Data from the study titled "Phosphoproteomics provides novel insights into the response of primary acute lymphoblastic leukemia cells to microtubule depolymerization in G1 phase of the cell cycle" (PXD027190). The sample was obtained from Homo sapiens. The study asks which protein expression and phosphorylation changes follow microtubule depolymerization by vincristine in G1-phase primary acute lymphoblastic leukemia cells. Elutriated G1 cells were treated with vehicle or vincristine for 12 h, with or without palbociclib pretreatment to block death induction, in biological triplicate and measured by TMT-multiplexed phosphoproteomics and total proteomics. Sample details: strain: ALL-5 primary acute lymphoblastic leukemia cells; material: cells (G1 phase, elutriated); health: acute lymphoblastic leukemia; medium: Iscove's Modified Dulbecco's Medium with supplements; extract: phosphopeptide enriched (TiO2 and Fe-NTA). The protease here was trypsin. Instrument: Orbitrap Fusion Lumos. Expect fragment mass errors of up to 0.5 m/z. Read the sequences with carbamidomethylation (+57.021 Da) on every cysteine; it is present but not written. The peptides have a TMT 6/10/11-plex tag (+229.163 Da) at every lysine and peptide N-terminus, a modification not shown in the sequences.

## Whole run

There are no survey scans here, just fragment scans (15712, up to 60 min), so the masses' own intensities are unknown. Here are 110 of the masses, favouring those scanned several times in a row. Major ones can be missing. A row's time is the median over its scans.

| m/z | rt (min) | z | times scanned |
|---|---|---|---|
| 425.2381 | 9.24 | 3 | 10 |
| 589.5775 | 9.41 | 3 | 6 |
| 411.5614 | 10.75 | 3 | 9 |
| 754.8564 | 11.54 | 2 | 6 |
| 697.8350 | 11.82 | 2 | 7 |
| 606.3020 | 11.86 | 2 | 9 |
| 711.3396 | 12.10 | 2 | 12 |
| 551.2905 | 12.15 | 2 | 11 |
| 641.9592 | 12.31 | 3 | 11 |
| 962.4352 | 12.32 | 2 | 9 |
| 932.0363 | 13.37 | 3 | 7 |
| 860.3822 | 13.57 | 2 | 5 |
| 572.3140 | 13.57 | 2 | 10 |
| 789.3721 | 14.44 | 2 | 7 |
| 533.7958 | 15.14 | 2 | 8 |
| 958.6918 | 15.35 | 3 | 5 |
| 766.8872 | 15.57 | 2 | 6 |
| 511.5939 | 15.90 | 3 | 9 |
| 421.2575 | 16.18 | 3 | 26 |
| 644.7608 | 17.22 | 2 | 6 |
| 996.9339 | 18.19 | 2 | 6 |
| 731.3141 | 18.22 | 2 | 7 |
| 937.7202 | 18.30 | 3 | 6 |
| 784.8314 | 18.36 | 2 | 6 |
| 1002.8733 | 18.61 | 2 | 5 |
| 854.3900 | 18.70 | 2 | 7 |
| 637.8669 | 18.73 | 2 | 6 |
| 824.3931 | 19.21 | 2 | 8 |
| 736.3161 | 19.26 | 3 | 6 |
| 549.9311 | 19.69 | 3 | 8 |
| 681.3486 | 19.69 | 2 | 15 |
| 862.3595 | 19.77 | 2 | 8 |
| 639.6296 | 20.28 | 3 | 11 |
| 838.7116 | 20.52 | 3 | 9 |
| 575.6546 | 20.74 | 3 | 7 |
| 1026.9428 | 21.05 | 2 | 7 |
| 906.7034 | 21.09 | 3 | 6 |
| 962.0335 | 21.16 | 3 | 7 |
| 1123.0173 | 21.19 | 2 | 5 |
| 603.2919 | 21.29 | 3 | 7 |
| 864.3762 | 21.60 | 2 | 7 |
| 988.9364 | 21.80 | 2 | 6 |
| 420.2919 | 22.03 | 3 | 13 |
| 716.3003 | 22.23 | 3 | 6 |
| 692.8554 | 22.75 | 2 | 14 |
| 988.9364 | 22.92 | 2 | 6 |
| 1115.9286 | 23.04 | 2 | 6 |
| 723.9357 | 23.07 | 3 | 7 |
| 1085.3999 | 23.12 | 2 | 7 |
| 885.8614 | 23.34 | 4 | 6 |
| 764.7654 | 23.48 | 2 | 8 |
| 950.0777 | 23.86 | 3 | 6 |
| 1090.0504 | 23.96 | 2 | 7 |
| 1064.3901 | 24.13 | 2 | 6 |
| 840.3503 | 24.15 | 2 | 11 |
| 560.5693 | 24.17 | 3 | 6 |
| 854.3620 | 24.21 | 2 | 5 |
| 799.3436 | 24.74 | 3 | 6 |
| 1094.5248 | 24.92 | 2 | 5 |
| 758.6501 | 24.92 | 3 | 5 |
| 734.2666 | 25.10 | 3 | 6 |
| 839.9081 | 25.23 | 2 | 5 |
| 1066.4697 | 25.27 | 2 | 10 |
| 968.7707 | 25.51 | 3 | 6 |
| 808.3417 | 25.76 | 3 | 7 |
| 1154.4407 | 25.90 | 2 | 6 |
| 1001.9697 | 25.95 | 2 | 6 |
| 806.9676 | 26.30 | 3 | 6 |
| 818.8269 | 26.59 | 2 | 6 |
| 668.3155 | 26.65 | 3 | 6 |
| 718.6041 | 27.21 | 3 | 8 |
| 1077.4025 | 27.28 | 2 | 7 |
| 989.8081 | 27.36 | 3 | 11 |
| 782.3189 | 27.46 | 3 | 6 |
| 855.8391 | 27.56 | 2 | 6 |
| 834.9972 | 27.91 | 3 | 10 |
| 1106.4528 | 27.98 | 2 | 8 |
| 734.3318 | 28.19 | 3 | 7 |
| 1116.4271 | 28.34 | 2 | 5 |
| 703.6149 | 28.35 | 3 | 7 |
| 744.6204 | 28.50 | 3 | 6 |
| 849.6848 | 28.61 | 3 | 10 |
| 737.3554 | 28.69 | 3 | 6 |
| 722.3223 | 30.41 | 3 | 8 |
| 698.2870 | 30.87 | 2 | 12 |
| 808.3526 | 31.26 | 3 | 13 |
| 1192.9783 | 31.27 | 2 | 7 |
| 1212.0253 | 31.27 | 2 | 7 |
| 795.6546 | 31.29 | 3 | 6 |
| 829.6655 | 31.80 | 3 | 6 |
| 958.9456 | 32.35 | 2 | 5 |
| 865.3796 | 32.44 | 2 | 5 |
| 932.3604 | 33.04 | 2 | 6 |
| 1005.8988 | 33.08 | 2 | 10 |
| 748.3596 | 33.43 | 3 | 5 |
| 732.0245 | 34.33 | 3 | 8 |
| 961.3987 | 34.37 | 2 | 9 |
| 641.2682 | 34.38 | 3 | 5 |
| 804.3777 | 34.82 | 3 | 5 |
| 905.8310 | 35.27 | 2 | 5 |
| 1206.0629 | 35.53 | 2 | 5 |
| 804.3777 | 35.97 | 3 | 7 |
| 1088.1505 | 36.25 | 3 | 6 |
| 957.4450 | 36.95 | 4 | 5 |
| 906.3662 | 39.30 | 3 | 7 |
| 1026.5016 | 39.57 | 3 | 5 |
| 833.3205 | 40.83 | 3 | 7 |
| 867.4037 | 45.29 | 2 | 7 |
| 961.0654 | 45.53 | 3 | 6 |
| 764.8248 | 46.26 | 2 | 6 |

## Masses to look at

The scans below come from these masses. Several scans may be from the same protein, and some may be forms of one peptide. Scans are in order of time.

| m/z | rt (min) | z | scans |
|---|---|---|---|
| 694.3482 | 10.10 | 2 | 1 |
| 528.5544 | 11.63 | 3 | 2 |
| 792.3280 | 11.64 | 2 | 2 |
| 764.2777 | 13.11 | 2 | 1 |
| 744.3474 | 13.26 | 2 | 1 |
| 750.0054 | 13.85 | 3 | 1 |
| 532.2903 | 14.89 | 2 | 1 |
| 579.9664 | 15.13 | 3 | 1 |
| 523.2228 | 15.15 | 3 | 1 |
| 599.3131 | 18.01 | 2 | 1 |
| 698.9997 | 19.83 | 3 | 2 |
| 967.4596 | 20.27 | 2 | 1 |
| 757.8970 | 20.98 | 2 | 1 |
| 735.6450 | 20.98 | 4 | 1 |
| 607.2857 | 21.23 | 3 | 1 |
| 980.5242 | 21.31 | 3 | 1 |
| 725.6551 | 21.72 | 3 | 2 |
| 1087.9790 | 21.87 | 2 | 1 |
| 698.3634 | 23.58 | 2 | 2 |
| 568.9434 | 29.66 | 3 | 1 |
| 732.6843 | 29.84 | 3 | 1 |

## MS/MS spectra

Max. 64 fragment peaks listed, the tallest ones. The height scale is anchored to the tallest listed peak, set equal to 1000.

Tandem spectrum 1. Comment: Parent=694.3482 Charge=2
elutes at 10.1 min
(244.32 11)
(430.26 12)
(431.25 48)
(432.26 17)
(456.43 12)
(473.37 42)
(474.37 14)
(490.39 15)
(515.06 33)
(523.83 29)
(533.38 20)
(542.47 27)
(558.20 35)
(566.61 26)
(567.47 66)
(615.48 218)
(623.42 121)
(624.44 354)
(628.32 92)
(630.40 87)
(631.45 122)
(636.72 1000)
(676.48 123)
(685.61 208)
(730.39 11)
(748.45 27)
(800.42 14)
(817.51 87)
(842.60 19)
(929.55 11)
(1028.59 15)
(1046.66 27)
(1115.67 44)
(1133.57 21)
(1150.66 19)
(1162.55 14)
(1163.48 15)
Rank 1: SRS(ph)TNTAVSR
How sure: fair, 80%
Other candidates: SRSTNTAVS(ph)R, speculative, 10%; SRST(ph)NTAVSR, speculative, 5%
These differ only in where the modification sits.
Source protein: Arginine and glutamate-rich protein 1 (ARGLU1, Q9NWB6)
Peak identities for the first candidate: 473.37 -> b2 | 474.37 -> b2+i | 515.06 -> b8-H3PO4(2+) | 542.47 -> b3-H3PO4 | 623.42 -> b3-NH3 | 630.40 -> y6-NH3 | 685.61 -> precursor-H2O(2+) | 748.45 -> y7 | 817.51 -> y8-H3PO4 | 929.55 -> b7-H3PO4 | 1028.59 -> b8-H3PO4 | 1115.67 -> b9-H3PO4

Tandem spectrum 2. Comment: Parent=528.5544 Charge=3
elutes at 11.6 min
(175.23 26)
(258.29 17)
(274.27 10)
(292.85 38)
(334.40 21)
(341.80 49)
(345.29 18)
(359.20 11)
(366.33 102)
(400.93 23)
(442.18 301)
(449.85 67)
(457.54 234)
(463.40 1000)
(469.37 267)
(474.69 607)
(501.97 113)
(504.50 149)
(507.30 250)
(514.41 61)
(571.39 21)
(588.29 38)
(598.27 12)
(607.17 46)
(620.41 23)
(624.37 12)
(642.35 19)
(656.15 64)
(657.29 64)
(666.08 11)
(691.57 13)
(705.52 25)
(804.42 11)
Rank 1: ERS(ph)M(ox)S(ph)ENAVR
How sure: firm, 99%
Source protein: Isoform 2 of Mitochondrial fission factor (MFF, Q9GZY8-2) (or a close relative)
Peak identities: 175.23 -> y1 | 292.85 -> b3-H3PO4(2+) | 341.80 -> b3(2+) | 366.33 -> b4-H3PO4(2+) | 449.85 -> b5-H3PO4(2+) | 514.41 -> b6-H3PO4(2+) | 588.29 -> y5 | 607.17 -> b8-H3PO4(2+) | 620.41 -> b7(2+) | 657.29 -> y6-H3PO4 | 705.52 -> b9(2+) | 804.42 -> y7-H3PO4

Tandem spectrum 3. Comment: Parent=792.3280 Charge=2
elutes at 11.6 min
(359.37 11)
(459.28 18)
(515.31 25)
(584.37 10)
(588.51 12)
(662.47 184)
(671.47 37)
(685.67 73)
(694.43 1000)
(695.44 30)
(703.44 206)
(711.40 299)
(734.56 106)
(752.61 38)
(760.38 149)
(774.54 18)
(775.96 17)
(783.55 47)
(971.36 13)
Rank 1: ERS(ph)M(ox)S(ph)ENAVR
How sure: good, 90%
Source protein: Isoform 2 of Mitochondrial fission factor (MFF, Q9GZY8-2) (or a close relative)
Peak identities: 359.37 -> b1 | 459.28 -> y4 | 515.31 -> b2 | 584.37 -> b3-H3PO4 | 783.55 -> precursor-H2O(2+) | 971.36 -> y8-H3PO4

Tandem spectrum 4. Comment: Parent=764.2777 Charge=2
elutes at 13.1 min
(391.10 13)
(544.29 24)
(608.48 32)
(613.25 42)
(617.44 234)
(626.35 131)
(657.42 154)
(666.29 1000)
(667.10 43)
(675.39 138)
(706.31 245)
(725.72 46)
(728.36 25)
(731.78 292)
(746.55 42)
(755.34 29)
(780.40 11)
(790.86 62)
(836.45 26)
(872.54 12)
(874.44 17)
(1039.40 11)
Rank 1: S(ph)S(ph)RSYS(ph)SER
How sure: speculative, 20%
Other candidates: S(ph)SRS(ph)YS(ph)SER, speculative, 20%; SS(ph)RS(ph)YS(ph)SER, speculative, 20%
These differ only in where the modification sits.
Source protein: SR-related and CTD-associated factor 8 (SCAF8, Q9UPN6), if the peptide is right
Peak identities for the first candidate: 391.10 -> y3 | 755.34 -> precursor-H2O(2+) | 872.54 -> b5-H3PO4 | 1039.40 -> b6-H3PO4

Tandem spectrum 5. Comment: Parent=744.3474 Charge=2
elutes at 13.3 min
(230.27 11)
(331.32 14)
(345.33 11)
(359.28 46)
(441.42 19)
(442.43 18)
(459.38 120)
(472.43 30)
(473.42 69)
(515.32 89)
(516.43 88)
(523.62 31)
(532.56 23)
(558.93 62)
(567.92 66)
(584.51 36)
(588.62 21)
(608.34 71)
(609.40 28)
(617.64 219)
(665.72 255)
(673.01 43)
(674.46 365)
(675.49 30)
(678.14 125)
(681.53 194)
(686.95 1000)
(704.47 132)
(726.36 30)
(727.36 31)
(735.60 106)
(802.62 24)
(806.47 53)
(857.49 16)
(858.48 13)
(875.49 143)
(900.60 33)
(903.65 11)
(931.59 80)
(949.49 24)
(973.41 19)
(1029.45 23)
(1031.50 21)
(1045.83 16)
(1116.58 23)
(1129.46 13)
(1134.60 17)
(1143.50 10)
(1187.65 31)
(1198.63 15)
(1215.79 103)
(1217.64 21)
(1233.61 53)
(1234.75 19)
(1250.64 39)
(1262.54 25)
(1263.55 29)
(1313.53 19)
Relative to scan 3, this peptide measures about 95.96 Da lighter. Shared peaks include that scan's b1, b2 and y4.
Rank 1: ERS(ph)MSENAVR
How sure: firm, 98%
Source protein: Isoform 2 of Mitochondrial fission factor (MFF, Q9GZY8-2) (or a close relative)
Peak identities: 331.32 -> a1 | 345.33 -> y3 | 359.28 -> b1 | 459.38 -> y4 | 515.32 -> b2 | 558.93 -> b8-H3PO4(2+) | 584.51 -> b3-H3PO4 | 735.60 -> precursor-H2O(2+) | 802.62 -> b5-H3PO4 | 806.47 -> y7 | 875.49 -> y8-H3PO4 | 900.60 -> b5 | 931.59 -> b6-H3PO4 | 1029.45 -> b6 | 1031.50 -> y9-H3PO4 | 1116.58 -> b8-H3PO4 | 1143.50 -> b7 | 1215.79 -> b9-H3PO4

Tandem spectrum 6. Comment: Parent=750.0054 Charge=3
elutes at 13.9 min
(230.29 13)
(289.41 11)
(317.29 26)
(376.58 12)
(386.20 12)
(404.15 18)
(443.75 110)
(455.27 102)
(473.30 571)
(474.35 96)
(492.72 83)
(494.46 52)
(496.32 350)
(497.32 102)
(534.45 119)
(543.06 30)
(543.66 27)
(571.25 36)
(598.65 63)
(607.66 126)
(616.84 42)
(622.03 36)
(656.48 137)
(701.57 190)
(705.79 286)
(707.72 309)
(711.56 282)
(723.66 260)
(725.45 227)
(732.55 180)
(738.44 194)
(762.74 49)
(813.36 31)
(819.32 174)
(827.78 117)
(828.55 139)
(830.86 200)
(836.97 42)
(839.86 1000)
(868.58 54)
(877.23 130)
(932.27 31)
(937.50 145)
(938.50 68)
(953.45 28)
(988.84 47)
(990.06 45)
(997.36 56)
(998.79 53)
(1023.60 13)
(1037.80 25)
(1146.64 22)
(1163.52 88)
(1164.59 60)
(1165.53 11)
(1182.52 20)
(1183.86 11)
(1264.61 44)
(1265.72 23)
Rank 1: SSS(ph)PCRTPEPDNDAHLR
How sure: good, 95%
Source protein: Ubiquitin carboxyl-terminal hydrolase 20 (USP20, Q9Y2K6)
Peak identities: 317.29 -> b1 | 443.75 -> b6-H3PO4(2+) | 473.30 -> b3-H3PO4 | 474.35 -> b3-H3PO4+i | 492.72 -> b6(2+) | 494.46 -> b7-H3PO4(2+) | 496.32 -> y4 | 497.32 -> y4+i | 543.06 -> b8-H3PO4(2+) | 571.25 -> b3 | 607.66 -> b9-H3PO4(2+) | 656.48 -> b9(2+) | 725.45 -> y6 | 819.32 -> b12(2+) | 827.78 -> b13-H3PO4(2+) | 839.86 -> y14(2+) | 877.23 -> b13(2+) | 932.27 -> b15-H3PO4(2+) | 937.50 -> y8 | 938.50 -> y8+i | 988.84 -> b16-H3PO4(2+) | 1146.64 -> y10-NH3 | 1163.52 -> y10 | 1182.52 -> b8 | 1264.61 -> y11 | 1265.72 -> y11+i

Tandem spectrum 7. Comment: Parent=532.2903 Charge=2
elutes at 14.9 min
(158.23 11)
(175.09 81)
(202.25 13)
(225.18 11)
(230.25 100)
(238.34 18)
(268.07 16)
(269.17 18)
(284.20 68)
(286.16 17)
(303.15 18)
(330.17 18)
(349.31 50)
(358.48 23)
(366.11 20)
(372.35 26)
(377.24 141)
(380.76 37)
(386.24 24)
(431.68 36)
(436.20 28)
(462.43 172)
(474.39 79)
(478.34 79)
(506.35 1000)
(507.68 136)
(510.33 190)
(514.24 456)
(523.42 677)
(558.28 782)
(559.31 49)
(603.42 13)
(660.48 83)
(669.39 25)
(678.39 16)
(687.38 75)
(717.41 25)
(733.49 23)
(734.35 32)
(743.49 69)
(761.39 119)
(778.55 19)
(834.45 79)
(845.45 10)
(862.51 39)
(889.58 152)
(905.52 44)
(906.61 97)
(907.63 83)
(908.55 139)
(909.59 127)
Rank 1: FEPGTQR
How sure: firm, 99%
Source protein: MOB kinase activator 3A (MOB3A, Q96BX8) (or a close relative)
Peak identities: 175.09 -> y1 | 303.15 -> y2 | 349.31 -> a1 | 377.24 -> b1 | 386.24 -> y3-H2O | 478.34 -> a2 | 506.35 -> b2 | 523.42 -> precursor-H2O(2+) | 558.28 -> y5 | 559.31 -> y5+i | 660.48 -> b4 | 669.39 -> y6-H2O | 687.38 -> y6 | 733.49 -> a5 | 743.49 -> b5-H2O | 761.39 -> b5 | 889.58 -> b6

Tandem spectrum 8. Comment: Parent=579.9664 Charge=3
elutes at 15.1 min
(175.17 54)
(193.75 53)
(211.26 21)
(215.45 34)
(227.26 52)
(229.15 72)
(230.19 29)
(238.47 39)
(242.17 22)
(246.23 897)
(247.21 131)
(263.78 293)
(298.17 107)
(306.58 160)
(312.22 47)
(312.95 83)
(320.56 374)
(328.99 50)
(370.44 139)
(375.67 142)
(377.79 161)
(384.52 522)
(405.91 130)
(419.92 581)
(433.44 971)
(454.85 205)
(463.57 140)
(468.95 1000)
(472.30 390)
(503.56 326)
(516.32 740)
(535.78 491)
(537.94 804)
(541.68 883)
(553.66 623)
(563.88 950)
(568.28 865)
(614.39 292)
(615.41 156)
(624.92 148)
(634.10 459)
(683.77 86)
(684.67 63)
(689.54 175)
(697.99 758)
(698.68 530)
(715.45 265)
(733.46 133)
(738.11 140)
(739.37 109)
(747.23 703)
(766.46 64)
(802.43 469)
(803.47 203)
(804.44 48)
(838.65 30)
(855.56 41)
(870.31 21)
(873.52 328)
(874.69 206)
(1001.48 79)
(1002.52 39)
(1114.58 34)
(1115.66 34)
Rank 1: RAS(ph)LQASTAAPEAR
How sure: firm, 99%
Source protein: AMP deaminase 2 (AMPD2, Q01433)
Peak identities: 175.17 -> y1 | 193.75 -> b1(2+) | 246.23 -> y2 | 263.78 -> b3-H3PO4(2+) | 312.95 -> b3(2+) | 320.56 -> b4-H3PO4(2+) | 384.52 -> b5-H3PO4(2+) | 419.92 -> b6-H3PO4(2+) | 433.44 -> b5(2+) | 463.57 -> b7-H3PO4(2+) | 468.95 -> b6(2+) | 472.30 -> y4 | 614.39 -> y6 | 615.41 -> y6+i | 624.92 -> b10-H2O(2+) | 634.10 -> b10(2+) | 697.99 -> b12-H3PO4(2+) | 715.45 -> y7 | 733.46 -> b13-H3PO4(2+) | 738.11 -> b12-H2O(2+) | 747.23 -> b12(2+) | 802.43 -> y8 | 803.47 -> y8+i | 838.65 -> b6-H3PO4 | 855.56 -> y9-H2O | 873.52 -> y9 | 874.69 -> y9+i | 1001.48 -> y10 | 1002.52 -> y10+i | 1114.58 -> y11

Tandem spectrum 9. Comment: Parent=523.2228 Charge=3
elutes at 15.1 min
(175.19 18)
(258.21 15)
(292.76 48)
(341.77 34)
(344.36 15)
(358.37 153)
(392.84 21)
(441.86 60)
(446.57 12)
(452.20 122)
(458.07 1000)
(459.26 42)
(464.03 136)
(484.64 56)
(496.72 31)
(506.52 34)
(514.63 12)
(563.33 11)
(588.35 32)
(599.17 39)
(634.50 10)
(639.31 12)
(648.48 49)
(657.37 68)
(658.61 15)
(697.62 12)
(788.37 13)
Rank 1: ERS(ph)MS(ph)ENAVR
How sure: firm, 99%
Source protein: Isoform 2 of Mitochondrial fission factor (MFF, Q9GZY8-2) (or a close relative)
Peak identities: 292.76 -> b3-H3PO4(2+) | 341.77 -> b3(2+) | 358.37 -> b4-H3PO4(2+) | 441.86 -> b5-H3PO4(2+) | 506.52 -> b6-H3PO4(2+) | 588.35 -> y5 | 599.17 -> b8-H3PO4(2+) | 648.48 -> b9-H3PO4(2+) | 657.37 -> y6-H3PO4 | 788.37 -> y7-H3PO4

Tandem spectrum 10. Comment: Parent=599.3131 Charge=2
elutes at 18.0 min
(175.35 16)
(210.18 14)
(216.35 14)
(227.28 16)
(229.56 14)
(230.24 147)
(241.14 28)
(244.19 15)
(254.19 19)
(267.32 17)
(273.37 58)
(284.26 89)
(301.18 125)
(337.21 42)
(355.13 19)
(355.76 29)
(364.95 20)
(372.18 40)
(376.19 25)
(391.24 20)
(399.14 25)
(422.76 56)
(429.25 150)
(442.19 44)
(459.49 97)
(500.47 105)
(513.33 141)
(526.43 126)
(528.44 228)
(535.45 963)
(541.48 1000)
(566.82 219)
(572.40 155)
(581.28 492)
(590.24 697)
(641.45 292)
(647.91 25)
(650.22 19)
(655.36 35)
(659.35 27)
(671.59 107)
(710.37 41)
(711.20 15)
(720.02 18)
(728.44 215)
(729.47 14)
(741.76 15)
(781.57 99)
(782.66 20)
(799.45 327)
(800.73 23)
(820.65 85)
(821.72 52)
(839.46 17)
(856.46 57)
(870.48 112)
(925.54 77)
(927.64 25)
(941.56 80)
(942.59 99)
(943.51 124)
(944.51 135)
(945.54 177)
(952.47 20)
Rank 1: AQVLSAGS(ph)R
How sure: firm, 99%
Source protein: Ubiquitin carboxyl-terminal hydrolase 20 (USP20, Q9Y2K6)
Peak identities: 230.24 -> y5-H3PO4(2+) | 244.19 -> y2-H3PO4 | 301.18 -> b1 or y3-H3PO4 | 372.18 -> y4-H3PO4 | 376.19 -> y7-H2O(2+) | 399.14 -> y3 | 429.25 -> b2 | 500.47 -> a3 | 528.44 -> b3 | 572.40 -> y6-H3PO4 | 590.24 -> precursor-H2O(2+) | 641.45 -> b4 | 710.37 -> b5-H2O | 711.20 -> b5-H2O+i | 728.44 -> b5 | 729.47 -> b5+i | 799.45 -> b6 or y8-H3PO4 | 856.46 -> b7 | 925.54 -> b8-H3PO4

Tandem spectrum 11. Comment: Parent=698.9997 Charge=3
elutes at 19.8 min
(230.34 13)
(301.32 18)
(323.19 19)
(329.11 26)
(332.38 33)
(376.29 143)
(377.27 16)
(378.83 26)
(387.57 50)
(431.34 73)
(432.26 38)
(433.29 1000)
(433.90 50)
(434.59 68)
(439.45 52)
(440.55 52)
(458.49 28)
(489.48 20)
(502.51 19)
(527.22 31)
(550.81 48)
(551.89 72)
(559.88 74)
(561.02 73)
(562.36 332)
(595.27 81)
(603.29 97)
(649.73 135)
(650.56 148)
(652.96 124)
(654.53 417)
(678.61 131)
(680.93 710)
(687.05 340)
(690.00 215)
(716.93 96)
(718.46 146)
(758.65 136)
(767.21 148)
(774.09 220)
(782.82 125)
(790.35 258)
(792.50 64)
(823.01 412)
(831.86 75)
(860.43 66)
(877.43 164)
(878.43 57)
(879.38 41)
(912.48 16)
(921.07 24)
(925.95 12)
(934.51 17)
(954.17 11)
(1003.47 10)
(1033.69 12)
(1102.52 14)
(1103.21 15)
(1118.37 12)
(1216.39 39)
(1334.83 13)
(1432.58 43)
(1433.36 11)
Rank 1: ASTTSLSGS(ph)DSETEGK
How sure: good, 95%
Source protein: Cap-specific mRNA (nucleoside-2'-O-)-methyltransferase 1 (CMTR1, Q8N1G2)
Peak identities: 332.38 -> y4(2+) | 376.29 -> y1 | 377.27 -> y1+i | 433.29 -> y2 | 559.88 -> b10-H3PO4(2+) | 562.36 -> y3 | 603.29 -> b11-H3PO4(2+) | 716.93 -> b12(2+) | 718.46 -> b13-H3PO4(2+) | 767.21 -> b13(2+) | 782.82 -> b14-H3PO4(2+) | 790.35 -> b6 | 792.50 -> y5 | 823.01 -> b14-H2O(2+) | 831.86 -> b14(2+) | 877.43 -> b7 | 878.43 -> b7+i | 934.51 -> b8 | 1003.47 -> b9-H3PO4 | 1216.39 -> b10 | 1432.58 -> b12

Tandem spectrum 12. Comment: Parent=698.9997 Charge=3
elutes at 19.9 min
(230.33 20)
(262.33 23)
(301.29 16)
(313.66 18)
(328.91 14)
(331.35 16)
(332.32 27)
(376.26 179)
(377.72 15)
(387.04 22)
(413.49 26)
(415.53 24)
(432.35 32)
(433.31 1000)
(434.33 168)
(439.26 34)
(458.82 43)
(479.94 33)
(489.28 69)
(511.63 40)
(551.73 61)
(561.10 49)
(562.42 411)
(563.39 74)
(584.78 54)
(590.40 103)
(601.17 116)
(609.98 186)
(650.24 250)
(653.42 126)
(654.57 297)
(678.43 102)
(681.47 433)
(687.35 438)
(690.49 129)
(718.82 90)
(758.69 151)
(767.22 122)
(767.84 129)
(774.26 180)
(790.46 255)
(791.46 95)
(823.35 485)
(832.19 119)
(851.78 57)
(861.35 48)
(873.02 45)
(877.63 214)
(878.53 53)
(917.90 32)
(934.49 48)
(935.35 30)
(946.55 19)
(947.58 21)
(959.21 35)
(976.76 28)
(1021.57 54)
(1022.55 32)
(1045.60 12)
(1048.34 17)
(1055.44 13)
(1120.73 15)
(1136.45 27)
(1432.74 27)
The same precursor as scan 11 and at about the same time. A modification may sit on another residue here, which would move the fragments between the two sites. Recurring here: that scan's b8, b12, b13(2+), b14(2+), y1, y2, y3 and y4(2+).
Rank 1: ASTTSLSGSDS(ph)ETEGK
How sure: good, 90%
Other candidates: ASTTSLSGSDSET(ph)EGK, speculative, 5%
These differ only in where the modification sits.
Source protein: Cap-specific mRNA (nucleoside-2'-O-)-methyltransferase 1 (CMTR1, Q8N1G2)
Peak identities for the first candidate: 301.29 -> b1 | 332.32 -> y4(2+) | 376.26 -> y1 | 433.31 -> y2 | 434.33 -> y2+i | 458.82 -> b8-H2O(2+) | 489.28 -> b3 | 562.42 -> y3 | 563.39 -> y3+i | 590.40 -> b4 | 609.98 -> y9(2+) | 653.42 -> y10(2+) | 718.82 -> b13-H3PO4(2+) | 767.22 -> b13(2+) | 790.46 -> b6 | 791.46 -> b6+i | 832.19 -> b14(2+) | 861.35 -> y6-H3PO4 | 877.63 -> b7 | 878.53 -> b7+i | 934.49 -> b8 | 935.35 -> b8+i | 1021.57 -> b9 | 1022.55 -> b9+i | 1136.45 -> b10 | 1432.74 -> b12

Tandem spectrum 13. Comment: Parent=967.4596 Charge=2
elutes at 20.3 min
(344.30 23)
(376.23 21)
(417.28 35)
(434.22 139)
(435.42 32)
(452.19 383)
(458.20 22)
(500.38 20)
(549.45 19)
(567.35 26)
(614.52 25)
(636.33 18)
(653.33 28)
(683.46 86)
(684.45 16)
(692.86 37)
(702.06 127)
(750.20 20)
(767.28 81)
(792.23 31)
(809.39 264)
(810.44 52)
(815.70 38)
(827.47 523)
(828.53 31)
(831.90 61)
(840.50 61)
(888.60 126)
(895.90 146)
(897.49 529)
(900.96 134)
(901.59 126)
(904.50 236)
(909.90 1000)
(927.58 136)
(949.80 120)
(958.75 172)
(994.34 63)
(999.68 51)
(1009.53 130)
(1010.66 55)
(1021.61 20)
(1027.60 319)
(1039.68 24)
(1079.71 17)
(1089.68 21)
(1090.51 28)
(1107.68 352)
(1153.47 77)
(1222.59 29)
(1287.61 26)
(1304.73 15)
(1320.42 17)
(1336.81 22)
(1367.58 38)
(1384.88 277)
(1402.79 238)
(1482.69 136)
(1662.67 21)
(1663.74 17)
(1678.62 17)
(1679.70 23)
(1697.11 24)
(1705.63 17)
Rank 1: NRNS(ph)NVIPYDYNR
How sure: firm, 99%
Source protein: Receptor-type tyrosine-protein phosphatase C (PTPRC, P08575)
Peak identities: 344.30 -> b1 | 434.22 -> y3-H2O | 452.19 -> y3 | 500.38 -> b2 | 567.35 -> y4 | 614.52 -> b3 | 683.46 -> b4-H3PO4 | 684.45 -> b4-H3PO4+i | 692.86 -> b10-H3PO4(2+) | 809.39 -> y6-H2O | 827.47 -> y6 | 828.53 -> y6+i | 958.75 -> precursor-H2O(2+) | 994.34 -> b6 | 1009.53 -> b7-H3PO4 | 1010.66 -> b7-H3PO4+i | 1039.68 -> y8 | 1089.68 -> b7-H2O | 1090.51 -> b7-NH3 | 1107.68 -> b7 | 1153.47 -> y9 | 1222.59 -> y10-H3PO4 | 1336.81 -> y11-H3PO4 | 1367.58 -> b9 | 1384.88 -> b10-H3PO4 | 1482.69 -> b10

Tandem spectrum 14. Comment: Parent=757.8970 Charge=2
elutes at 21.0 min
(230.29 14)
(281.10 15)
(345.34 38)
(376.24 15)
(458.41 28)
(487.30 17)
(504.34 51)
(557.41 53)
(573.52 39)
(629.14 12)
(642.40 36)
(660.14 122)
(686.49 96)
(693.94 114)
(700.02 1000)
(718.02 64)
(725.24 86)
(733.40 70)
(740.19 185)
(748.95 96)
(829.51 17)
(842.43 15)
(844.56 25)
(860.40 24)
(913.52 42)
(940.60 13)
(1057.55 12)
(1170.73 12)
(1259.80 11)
Rank 1: DIVEASS(ph)QK
How sure: good, 95%
Source protein: Cap-specific mRNA (nucleoside-2'-O-)-methyltransferase 1 (CMTR1, Q8N1G2)
Peak identities: 345.34 -> b1 | 458.41 -> b2 | 504.34 -> y2 | 557.41 -> b3 | 573.52 -> y3-H3PO4 | 686.49 -> b4 | 748.95 -> precursor-H2O(2+) | 829.51 -> y5 | 844.56 -> b6 | 860.40 -> y6-H3PO4 | 913.52 -> b7-H3PO4 | 1170.73 -> y8

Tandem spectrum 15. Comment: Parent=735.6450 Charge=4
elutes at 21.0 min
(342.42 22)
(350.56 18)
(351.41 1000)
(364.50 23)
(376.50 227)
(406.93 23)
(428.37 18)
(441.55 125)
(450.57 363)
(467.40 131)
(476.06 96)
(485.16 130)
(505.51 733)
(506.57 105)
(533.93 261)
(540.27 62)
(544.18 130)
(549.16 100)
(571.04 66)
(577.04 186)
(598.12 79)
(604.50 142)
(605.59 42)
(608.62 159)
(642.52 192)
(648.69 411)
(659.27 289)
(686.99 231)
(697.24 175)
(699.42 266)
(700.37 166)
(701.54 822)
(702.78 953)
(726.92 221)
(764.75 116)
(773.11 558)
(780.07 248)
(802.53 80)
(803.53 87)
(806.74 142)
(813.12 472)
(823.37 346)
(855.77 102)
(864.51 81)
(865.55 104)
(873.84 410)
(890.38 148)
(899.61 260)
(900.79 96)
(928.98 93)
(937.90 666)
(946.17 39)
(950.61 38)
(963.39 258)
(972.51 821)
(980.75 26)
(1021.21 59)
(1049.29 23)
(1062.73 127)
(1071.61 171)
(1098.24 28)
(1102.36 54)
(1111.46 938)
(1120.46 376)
Rank 1: SSEPVKETVQTTQS(ph)PTPVEK
How sure: good, 85%
Source protein: SR-related and CTD-associated factor 8 (SCAF8, Q9UPN6)
Peak identities: 351.41 -> y4(2+) | 376.50 -> y1 or a2 | 450.57 -> y6(2+) | 505.51 -> y2 | 506.57 -> y2+i | 533.93 -> y7(2+) | 544.18 -> b6(2+) | 549.16 -> y8-H3PO4(2+) | 598.12 -> y8(2+) | 604.50 -> y3 | 605.59 -> y3+i | 608.62 -> b7(2+) | 648.69 -> y9(2+) | 659.27 -> b8(2+) | 701.54 -> y4 | 802.53 -> y5 | 803.53 -> y17(3+) or y12-H2O(2+) | 823.37 -> b11(2+) | 873.84 -> b12(2+) | 899.61 -> y6 | 900.79 -> y6+i | 937.90 -> b13(2+) | 972.51 -> b14-H3PO4(2+) | 1120.46 -> b16(2+)

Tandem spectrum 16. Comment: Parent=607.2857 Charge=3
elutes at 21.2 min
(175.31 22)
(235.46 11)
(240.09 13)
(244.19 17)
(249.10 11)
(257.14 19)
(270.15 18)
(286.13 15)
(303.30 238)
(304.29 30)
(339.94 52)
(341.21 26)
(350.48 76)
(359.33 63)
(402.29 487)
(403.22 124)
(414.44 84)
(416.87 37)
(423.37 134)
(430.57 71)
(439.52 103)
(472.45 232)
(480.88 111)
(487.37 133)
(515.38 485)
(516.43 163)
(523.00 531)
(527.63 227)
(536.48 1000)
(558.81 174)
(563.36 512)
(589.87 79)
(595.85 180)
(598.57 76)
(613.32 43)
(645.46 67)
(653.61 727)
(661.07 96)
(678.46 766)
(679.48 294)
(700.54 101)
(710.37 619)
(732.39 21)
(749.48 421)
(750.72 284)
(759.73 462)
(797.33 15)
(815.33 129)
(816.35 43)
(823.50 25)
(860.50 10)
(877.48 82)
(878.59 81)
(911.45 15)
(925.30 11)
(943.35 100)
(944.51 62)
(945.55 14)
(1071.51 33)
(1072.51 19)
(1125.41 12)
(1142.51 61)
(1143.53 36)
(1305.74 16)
Rank 1: TS(ph)DSDQQAYLVQR
How sure: tentative, 55%
Other candidates: T(ph)SDSDQQAYLVQR, speculative, 35%; TSDS(ph)DQQAYLVQR, speculative, 5%
These differ only in where the modification sits.
Source protein: Optineurin (OPTN, Q96CV9)
Peak identities for the first candidate: 175.31 -> y1 | 303.30 -> y2 or a1 | 339.94 -> y5(2+) | 359.33 -> b5-H3PO4(2+) | 402.29 -> y3 | 403.22 -> y3+i | 423.37 -> b6-H3PO4(2+) | 439.52 -> y7(2+) | 472.45 -> b6(2+) | 487.37 -> b7-H3PO4(2+) | 515.38 -> y4 | 516.43 -> y4+i | 523.00 -> b8-H3PO4(2+) | 536.48 -> b7(2+) | 613.32 -> b3 | 653.61 -> b9(2+) | 661.07 -> b10-H3PO4(2+) | 678.46 -> y5 | 679.48 -> y5+i | 732.39 -> y6-NH3 | 749.48 -> y6 | 759.73 -> b11(2+) | 815.33 -> b5 | 816.35 -> b5+i | 823.50 -> b12(2+) | 877.48 -> y7 | 943.35 -> b6 | 944.51 -> b6+i | 1071.51 -> b7 | 1072.51 -> b7+i | 1142.51 -> b8 | 1143.53 -> b8+i

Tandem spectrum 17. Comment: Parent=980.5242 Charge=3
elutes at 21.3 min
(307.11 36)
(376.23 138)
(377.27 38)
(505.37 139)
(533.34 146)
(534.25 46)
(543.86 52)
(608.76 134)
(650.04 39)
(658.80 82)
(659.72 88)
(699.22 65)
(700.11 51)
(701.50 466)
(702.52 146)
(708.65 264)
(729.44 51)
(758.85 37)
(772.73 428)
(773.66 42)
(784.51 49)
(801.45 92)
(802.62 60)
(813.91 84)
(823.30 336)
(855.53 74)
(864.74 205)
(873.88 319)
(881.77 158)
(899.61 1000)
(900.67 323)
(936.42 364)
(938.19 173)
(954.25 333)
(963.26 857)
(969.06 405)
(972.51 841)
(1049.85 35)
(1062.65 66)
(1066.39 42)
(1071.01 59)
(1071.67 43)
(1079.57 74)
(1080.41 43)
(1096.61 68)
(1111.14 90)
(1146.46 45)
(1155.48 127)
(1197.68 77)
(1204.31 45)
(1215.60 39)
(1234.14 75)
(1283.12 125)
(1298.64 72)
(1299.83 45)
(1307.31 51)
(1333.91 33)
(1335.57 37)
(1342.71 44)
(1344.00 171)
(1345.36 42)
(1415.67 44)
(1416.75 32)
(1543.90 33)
The same neutral mass as scan 15, in a different charge state and at about the same time. The peaks in common include that scan's b6(2+), b7(2+), b8(2+), b11(2+), b12(2+), y2, y4 and y6.
Rank 1: SSEPVKETVQTTQS(ph)PTPVEK
How sure: firm, 98%
Source protein: SR-related and CTD-associated factor 8 (SCAF8, Q9UPN6)
Peak identities: 376.23 -> y1 | 377.27 -> y1+i | 505.37 -> y2 | 533.34 -> b3 | 534.25 -> b3+i | 543.86 -> b6(2+) | 608.76 -> b7(2+) | 650.04 -> y10-H3PO4(2+) | 658.80 -> b8(2+) | 701.50 -> y4 | 702.52 -> y4+i | 708.65 -> b9(2+) | 729.44 -> b5 | 772.73 -> b10(2+) | 784.51 -> y5-H2O | 813.91 -> y13-H3PO4(2+) or b11-H2O(2+) | 823.30 -> b11(2+) | 864.74 -> b12-H2O(2+) | 873.88 -> b12(2+) | 899.61 -> y6 | 900.67 -> y6+i | 972.51 -> b14-H3PO4(2+) | 1071.01 -> b16-H3PO4(2+) | 1096.61 -> y8-H3PO4 | 1111.14 -> b16-H2O(2+) | 1155.48 -> y17-H3PO4(2+) or y16(2+) | 1197.68 -> y9-H3PO4 | 1204.31 -> y17(2+) | 1215.60 -> b7 | 1283.12 -> b19(2+) | 1543.90 -> b10

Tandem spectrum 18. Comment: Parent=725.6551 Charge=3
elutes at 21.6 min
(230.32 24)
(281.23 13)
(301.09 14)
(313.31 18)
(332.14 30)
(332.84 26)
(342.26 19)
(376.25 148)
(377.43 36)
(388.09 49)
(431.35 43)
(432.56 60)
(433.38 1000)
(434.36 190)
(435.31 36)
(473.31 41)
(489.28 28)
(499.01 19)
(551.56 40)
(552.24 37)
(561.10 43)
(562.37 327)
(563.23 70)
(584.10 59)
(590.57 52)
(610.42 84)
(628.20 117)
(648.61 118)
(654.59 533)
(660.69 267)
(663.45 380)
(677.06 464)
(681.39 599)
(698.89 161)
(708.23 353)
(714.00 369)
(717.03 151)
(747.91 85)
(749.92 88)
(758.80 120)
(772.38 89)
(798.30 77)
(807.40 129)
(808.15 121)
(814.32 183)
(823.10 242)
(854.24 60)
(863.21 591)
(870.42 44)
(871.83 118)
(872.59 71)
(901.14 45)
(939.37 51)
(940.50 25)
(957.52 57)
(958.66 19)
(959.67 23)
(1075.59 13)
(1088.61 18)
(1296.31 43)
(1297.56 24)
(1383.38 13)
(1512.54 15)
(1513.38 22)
Rank 1: ASTTS(ph)LSGS(ph)DSETEGK
How sure: speculative, 35%
Other candidates: ASTTS(ph)LSGSDS(ph)ETEGK, speculative, 25%; ASTTS(ph)LS(ph)GSDSETEGK, speculative, 5%; ASTT(ph)SLSGS(ph)DSETEGK, speculative, 5%
These differ only in where the modification sits.
Source protein: Cap-specific mRNA (nucleoside-2'-O-)-methyltransferase 1 (CMTR1, Q8N1G2), if the peptide is right
Peak identities for the first candidate: 332.14 -> y4(2+) | 376.25 -> y1 | 377.43 -> y1+i | 433.38 -> y2 | 434.36 -> y2+i | 489.28 -> b3 | 561.10 -> y9-H3PO4(2+) | 562.37 -> y3 | 563.23 -> y3+i | 590.57 -> b4 | 648.61 -> b10(2+) | 660.69 -> y11-H3PO4(2+) | 663.45 -> y4 | 708.23 -> b12-H3PO4(2+) | 747.91 -> b12-H2O(2+) | 758.80 -> b13-H3PO4(2+) | 772.38 -> b6-H3PO4 | 798.30 -> b13-H2O(2+) | 807.40 -> b13(2+) | 823.10 -> b14-H3PO4(2+) | 863.21 -> b14-H2O(2+) | 870.42 -> b6 | 871.83 -> b14(2+) | 939.37 -> b7-H2O | 940.50 -> b7-H2O+i | 957.52 -> b7 | 958.66 -> b7+i | 1512.54 -> b12

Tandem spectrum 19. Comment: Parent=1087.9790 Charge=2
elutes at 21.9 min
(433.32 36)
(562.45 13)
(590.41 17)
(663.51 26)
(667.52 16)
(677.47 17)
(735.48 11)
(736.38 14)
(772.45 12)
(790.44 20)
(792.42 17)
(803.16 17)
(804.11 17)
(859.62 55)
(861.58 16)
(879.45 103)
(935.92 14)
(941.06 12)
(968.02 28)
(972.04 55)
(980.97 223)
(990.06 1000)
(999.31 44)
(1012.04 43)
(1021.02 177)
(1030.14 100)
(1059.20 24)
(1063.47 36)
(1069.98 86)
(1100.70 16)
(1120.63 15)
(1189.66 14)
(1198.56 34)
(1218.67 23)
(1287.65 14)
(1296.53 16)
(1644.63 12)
Compared with scan 11, this peptide measures about 79.97 Da heavier. The peaks in common include scan 11's b6 and y2. Shifted by that mass: scan 11's b10 to 1296.53.
Rank 1: ASTTSLS(ph)GS(ph)DSETEGK
How sure: good, 95%
Source protein: Cap-specific mRNA (nucleoside-2'-O-)-methyltransferase 1 (CMTR1, Q8N1G2)
Peak identities: 433.32 -> y2 | 663.51 -> y4 | 790.44 -> b6 | 859.62 -> b7-H3PO4 | 879.45 -> y6 | 1063.47 -> y8-H3PO4 | 1120.63 -> y9-H3PO4 | 1198.56 -> b10-H3PO4 | 1218.67 -> y9 | 1287.65 -> y10-H3PO4 | 1296.53 -> b10 | 1644.63 -> b14-H3PO4

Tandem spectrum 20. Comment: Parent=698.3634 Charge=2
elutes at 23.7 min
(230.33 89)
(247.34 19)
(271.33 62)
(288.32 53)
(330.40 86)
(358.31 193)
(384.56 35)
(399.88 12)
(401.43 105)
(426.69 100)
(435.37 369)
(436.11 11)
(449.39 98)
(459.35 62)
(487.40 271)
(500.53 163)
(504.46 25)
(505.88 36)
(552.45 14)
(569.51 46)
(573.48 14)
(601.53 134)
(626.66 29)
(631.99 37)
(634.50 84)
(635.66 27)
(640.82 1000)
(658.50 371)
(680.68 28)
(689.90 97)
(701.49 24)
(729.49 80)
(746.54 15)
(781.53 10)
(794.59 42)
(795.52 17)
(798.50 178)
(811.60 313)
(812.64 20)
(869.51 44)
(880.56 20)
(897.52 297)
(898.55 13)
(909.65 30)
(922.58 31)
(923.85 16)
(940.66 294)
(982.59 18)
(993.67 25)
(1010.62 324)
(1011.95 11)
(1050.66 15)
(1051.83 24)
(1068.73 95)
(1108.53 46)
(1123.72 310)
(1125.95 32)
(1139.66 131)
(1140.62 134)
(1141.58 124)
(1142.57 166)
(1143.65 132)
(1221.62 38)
Rank 1: QENGAS(ph)VILR
How sure: firm, 99%
Source protein: Elongation factor 1-delta (EEF1D, P29692)
Peak identities: 271.33 -> y2-NH3 | 288.32 -> y2 | 330.40 -> a1 | 358.31 -> b1 | 401.43 -> y3 | 459.35 -> a2 | 487.40 -> b2 | 500.53 -> y4 | 569.51 -> y5-H3PO4 | 573.48 -> a3 | 601.53 -> b3 | 658.50 -> b4 | 701.49 -> a5 | 729.49 -> b5 | 798.50 -> b6-H3PO4 | 811.60 -> y8-H3PO4 | 812.64 -> y8-H3PO4+i | 897.52 -> b7-H3PO4 | 898.55 -> b7-H3PO4+i | 909.65 -> y8 | 940.66 -> y9-H3PO4 | 1010.62 -> b8-H3PO4 | 1108.53 -> b8 | 1123.72 -> b9-H3PO4 | 1221.62 -> b9

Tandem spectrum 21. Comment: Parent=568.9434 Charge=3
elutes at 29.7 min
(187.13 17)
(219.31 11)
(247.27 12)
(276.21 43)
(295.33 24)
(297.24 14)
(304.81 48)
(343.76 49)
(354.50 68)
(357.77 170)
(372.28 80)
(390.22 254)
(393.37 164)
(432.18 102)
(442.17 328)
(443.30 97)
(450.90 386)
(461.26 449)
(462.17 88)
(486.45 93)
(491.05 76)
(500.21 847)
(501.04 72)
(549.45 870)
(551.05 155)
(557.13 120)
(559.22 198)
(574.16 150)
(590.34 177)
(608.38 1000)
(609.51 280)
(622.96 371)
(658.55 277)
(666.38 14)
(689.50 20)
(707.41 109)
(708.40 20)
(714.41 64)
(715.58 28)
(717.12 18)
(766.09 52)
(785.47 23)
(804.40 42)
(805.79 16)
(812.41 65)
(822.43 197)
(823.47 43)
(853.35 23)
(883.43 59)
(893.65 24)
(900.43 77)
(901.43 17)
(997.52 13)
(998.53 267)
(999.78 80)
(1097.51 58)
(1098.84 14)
Rank 1: GTSGS(ph)LADVFANTR
How sure: tentative, 55%
Other candidates: GTS(ph)GSLADVFANTR, speculative, 30%; GT(ph)SGSLADVFANTR, speculative, 10%
These differ only in where the modification sits.
Source protein: Disco-interacting protein 2 homolog B (DIP2B, Q9P265)
Peak identities for the first candidate: 276.21 -> y2 | 304.81 -> y5(2+) | 357.77 -> b6-H3PO4(2+) | 372.28 -> y3-H2O | 390.22 -> y3 | 393.37 -> b7-H3PO4(2+) | 442.17 -> b7(2+) | 450.90 -> b8-H3PO4(2+) | 461.26 -> y4 | 462.17 -> y4+i | 500.21 -> b8(2+) or b9-H3PO4(2+) | 549.45 -> b9(2+) | 574.16 -> b10-H3PO4(2+) | 590.34 -> y5-H2O | 608.38 -> y5 | 622.96 -> b10(2+) | 658.55 -> b11(2+) | 707.41 -> y6 | 708.40 -> y6+i | 714.41 -> b6-H3PO4 | 766.09 -> b13(2+) | 785.47 -> b7-H3PO4 | 804.40 -> y7-H2O | 812.41 -> b6 | 822.43 -> y7 | 823.47 -> y7+i | 883.43 -> b7 | 900.43 -> b8-H3PO4 | 901.43 -> b8-H3PO4+i | 998.53 -> b8 | 1097.51 -> b9

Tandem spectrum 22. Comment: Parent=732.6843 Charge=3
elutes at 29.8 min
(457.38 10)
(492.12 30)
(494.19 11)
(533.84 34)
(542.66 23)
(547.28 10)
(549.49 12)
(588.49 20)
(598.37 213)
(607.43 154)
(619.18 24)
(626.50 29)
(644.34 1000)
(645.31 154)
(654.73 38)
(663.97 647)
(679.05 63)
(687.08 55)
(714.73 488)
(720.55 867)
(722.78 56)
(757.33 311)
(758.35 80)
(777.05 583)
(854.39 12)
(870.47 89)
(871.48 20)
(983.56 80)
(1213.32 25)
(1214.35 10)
Rank 1: GGGSS(ph)QAETELLIPDEAGR
How sure: tentative, 45%
Other candidates: GGGS(ph)SQAETELLIPDEAGR, tentative, 40%
These differ only in where the modification sits.
Source protein: Ubiquitin carboxyl-terminal hydrolase 20 (USP20, Q9Y2K6)
Peak identities for the first candidate: 533.84 -> b9-H2O(2+) | 542.66 -> b9(2+) | 547.28 -> y5 | 598.37 -> b10-H2O(2+) or y11-H2O(2+) | 607.43 -> y11(2+) or b10(2+) | 644.34 -> y6 | 645.31 -> y6+i | 654.73 -> b11-H2O(2+) | 663.97 -> b11(2+) | 720.55 -> b12(2+) | 757.33 -> y7 | 758.35 -> y7+i | 777.05 -> b13(2+) | 854.39 -> b7 | 870.47 -> y8 | 871.48 -> y8+i | 983.56 -> y9 | 1213.32 -> b10 | 1214.35 -> b10+i

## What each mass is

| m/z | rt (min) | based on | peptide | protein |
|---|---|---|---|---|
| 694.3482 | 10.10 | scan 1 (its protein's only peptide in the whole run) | SRS(ph)TNTAVSR (site uncertain) | ARGLU1 (rests on one peptide) |
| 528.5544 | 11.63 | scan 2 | ERS(ph)M(ox)S(ph)ENAVR | MFF (or a close relative) |
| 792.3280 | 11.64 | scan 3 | ERS(ph)M(ox)S(ph)ENAVR | MFF (or a close relative) |
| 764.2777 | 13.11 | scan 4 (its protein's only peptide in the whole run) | S(ph)S(ph)RSYS(ph)SER (only a guess) | SCAF8, if the peptide is right (rests on one peptide) |
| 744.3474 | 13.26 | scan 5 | ERS(ph)MSENAVR | MFF (or a close relative) |
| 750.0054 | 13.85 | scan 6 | SSS(ph)PCRTPEPDNDAHLR | USP20 |
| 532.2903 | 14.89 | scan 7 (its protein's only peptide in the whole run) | FEPGTQR | MOB3A (or a close relative) (rests on one peptide) |
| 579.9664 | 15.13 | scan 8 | RAS(ph)LQASTAAPEAR | AMPD2 |
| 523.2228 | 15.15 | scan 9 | ERS(ph)MS(ph)ENAVR | MFF (or a close relative) |
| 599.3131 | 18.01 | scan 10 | AQVLSAGS(ph)R | USP20 |
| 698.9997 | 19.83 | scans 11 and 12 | ASTTSLSGS(ph)DSETEGK | CMTR1 |
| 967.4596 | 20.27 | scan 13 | NRNS(ph)NVIPYDYNR | PTPRC |
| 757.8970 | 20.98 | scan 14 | DIVEASS(ph)QK | CMTR1 |
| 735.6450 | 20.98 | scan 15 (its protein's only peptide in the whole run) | SSEPVKETVQTTQS(ph)PTPVEK | SCAF8 (rests on one peptide) |
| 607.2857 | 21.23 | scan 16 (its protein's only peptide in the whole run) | TS(ph)DSDQQAYLVQR (site uncertain) | OPTN (rests on one peptide) |
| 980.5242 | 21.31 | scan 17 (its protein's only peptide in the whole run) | SSEPVKETVQTTQS(ph)PTPVEK | SCAF8 (rests on one peptide) |
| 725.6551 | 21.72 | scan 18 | ASTTS(ph)LSGS(ph)DSETEGK (only a guess) | CMTR1, if the peptide is right |
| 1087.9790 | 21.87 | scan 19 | ASTTSLS(ph)GS(ph)DSETEGK | CMTR1 |
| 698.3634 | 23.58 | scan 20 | QENGAS(ph)VILR | EEF1D |
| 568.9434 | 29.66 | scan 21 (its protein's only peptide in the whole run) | GTSGS(ph)LADVFANTR (site uncertain) | DIP2B (rests on one peptide) |
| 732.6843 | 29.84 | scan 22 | GGGSS(ph)QAETELLIPDEAGR (site uncertain) | USP20 |

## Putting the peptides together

- Scans 6, 10 and 22: 3 peptides of Ubiquitin carboxyl-terminal hydrolase 20 (USP20, Q9Y2K6). These scans cover residues 301-319, 371-387 and 426-434 of its 914 residues.
- Scans 11, 12, 14 and 19: 2 peptides of Cap-specific mRNA (nucleoside-2'-O-)-methyltransferase 1 (CMTR1, Q8N1G2). These scans cover residues 45-60 and 115-123 of its 835 residues. Scan 18 may belong here too.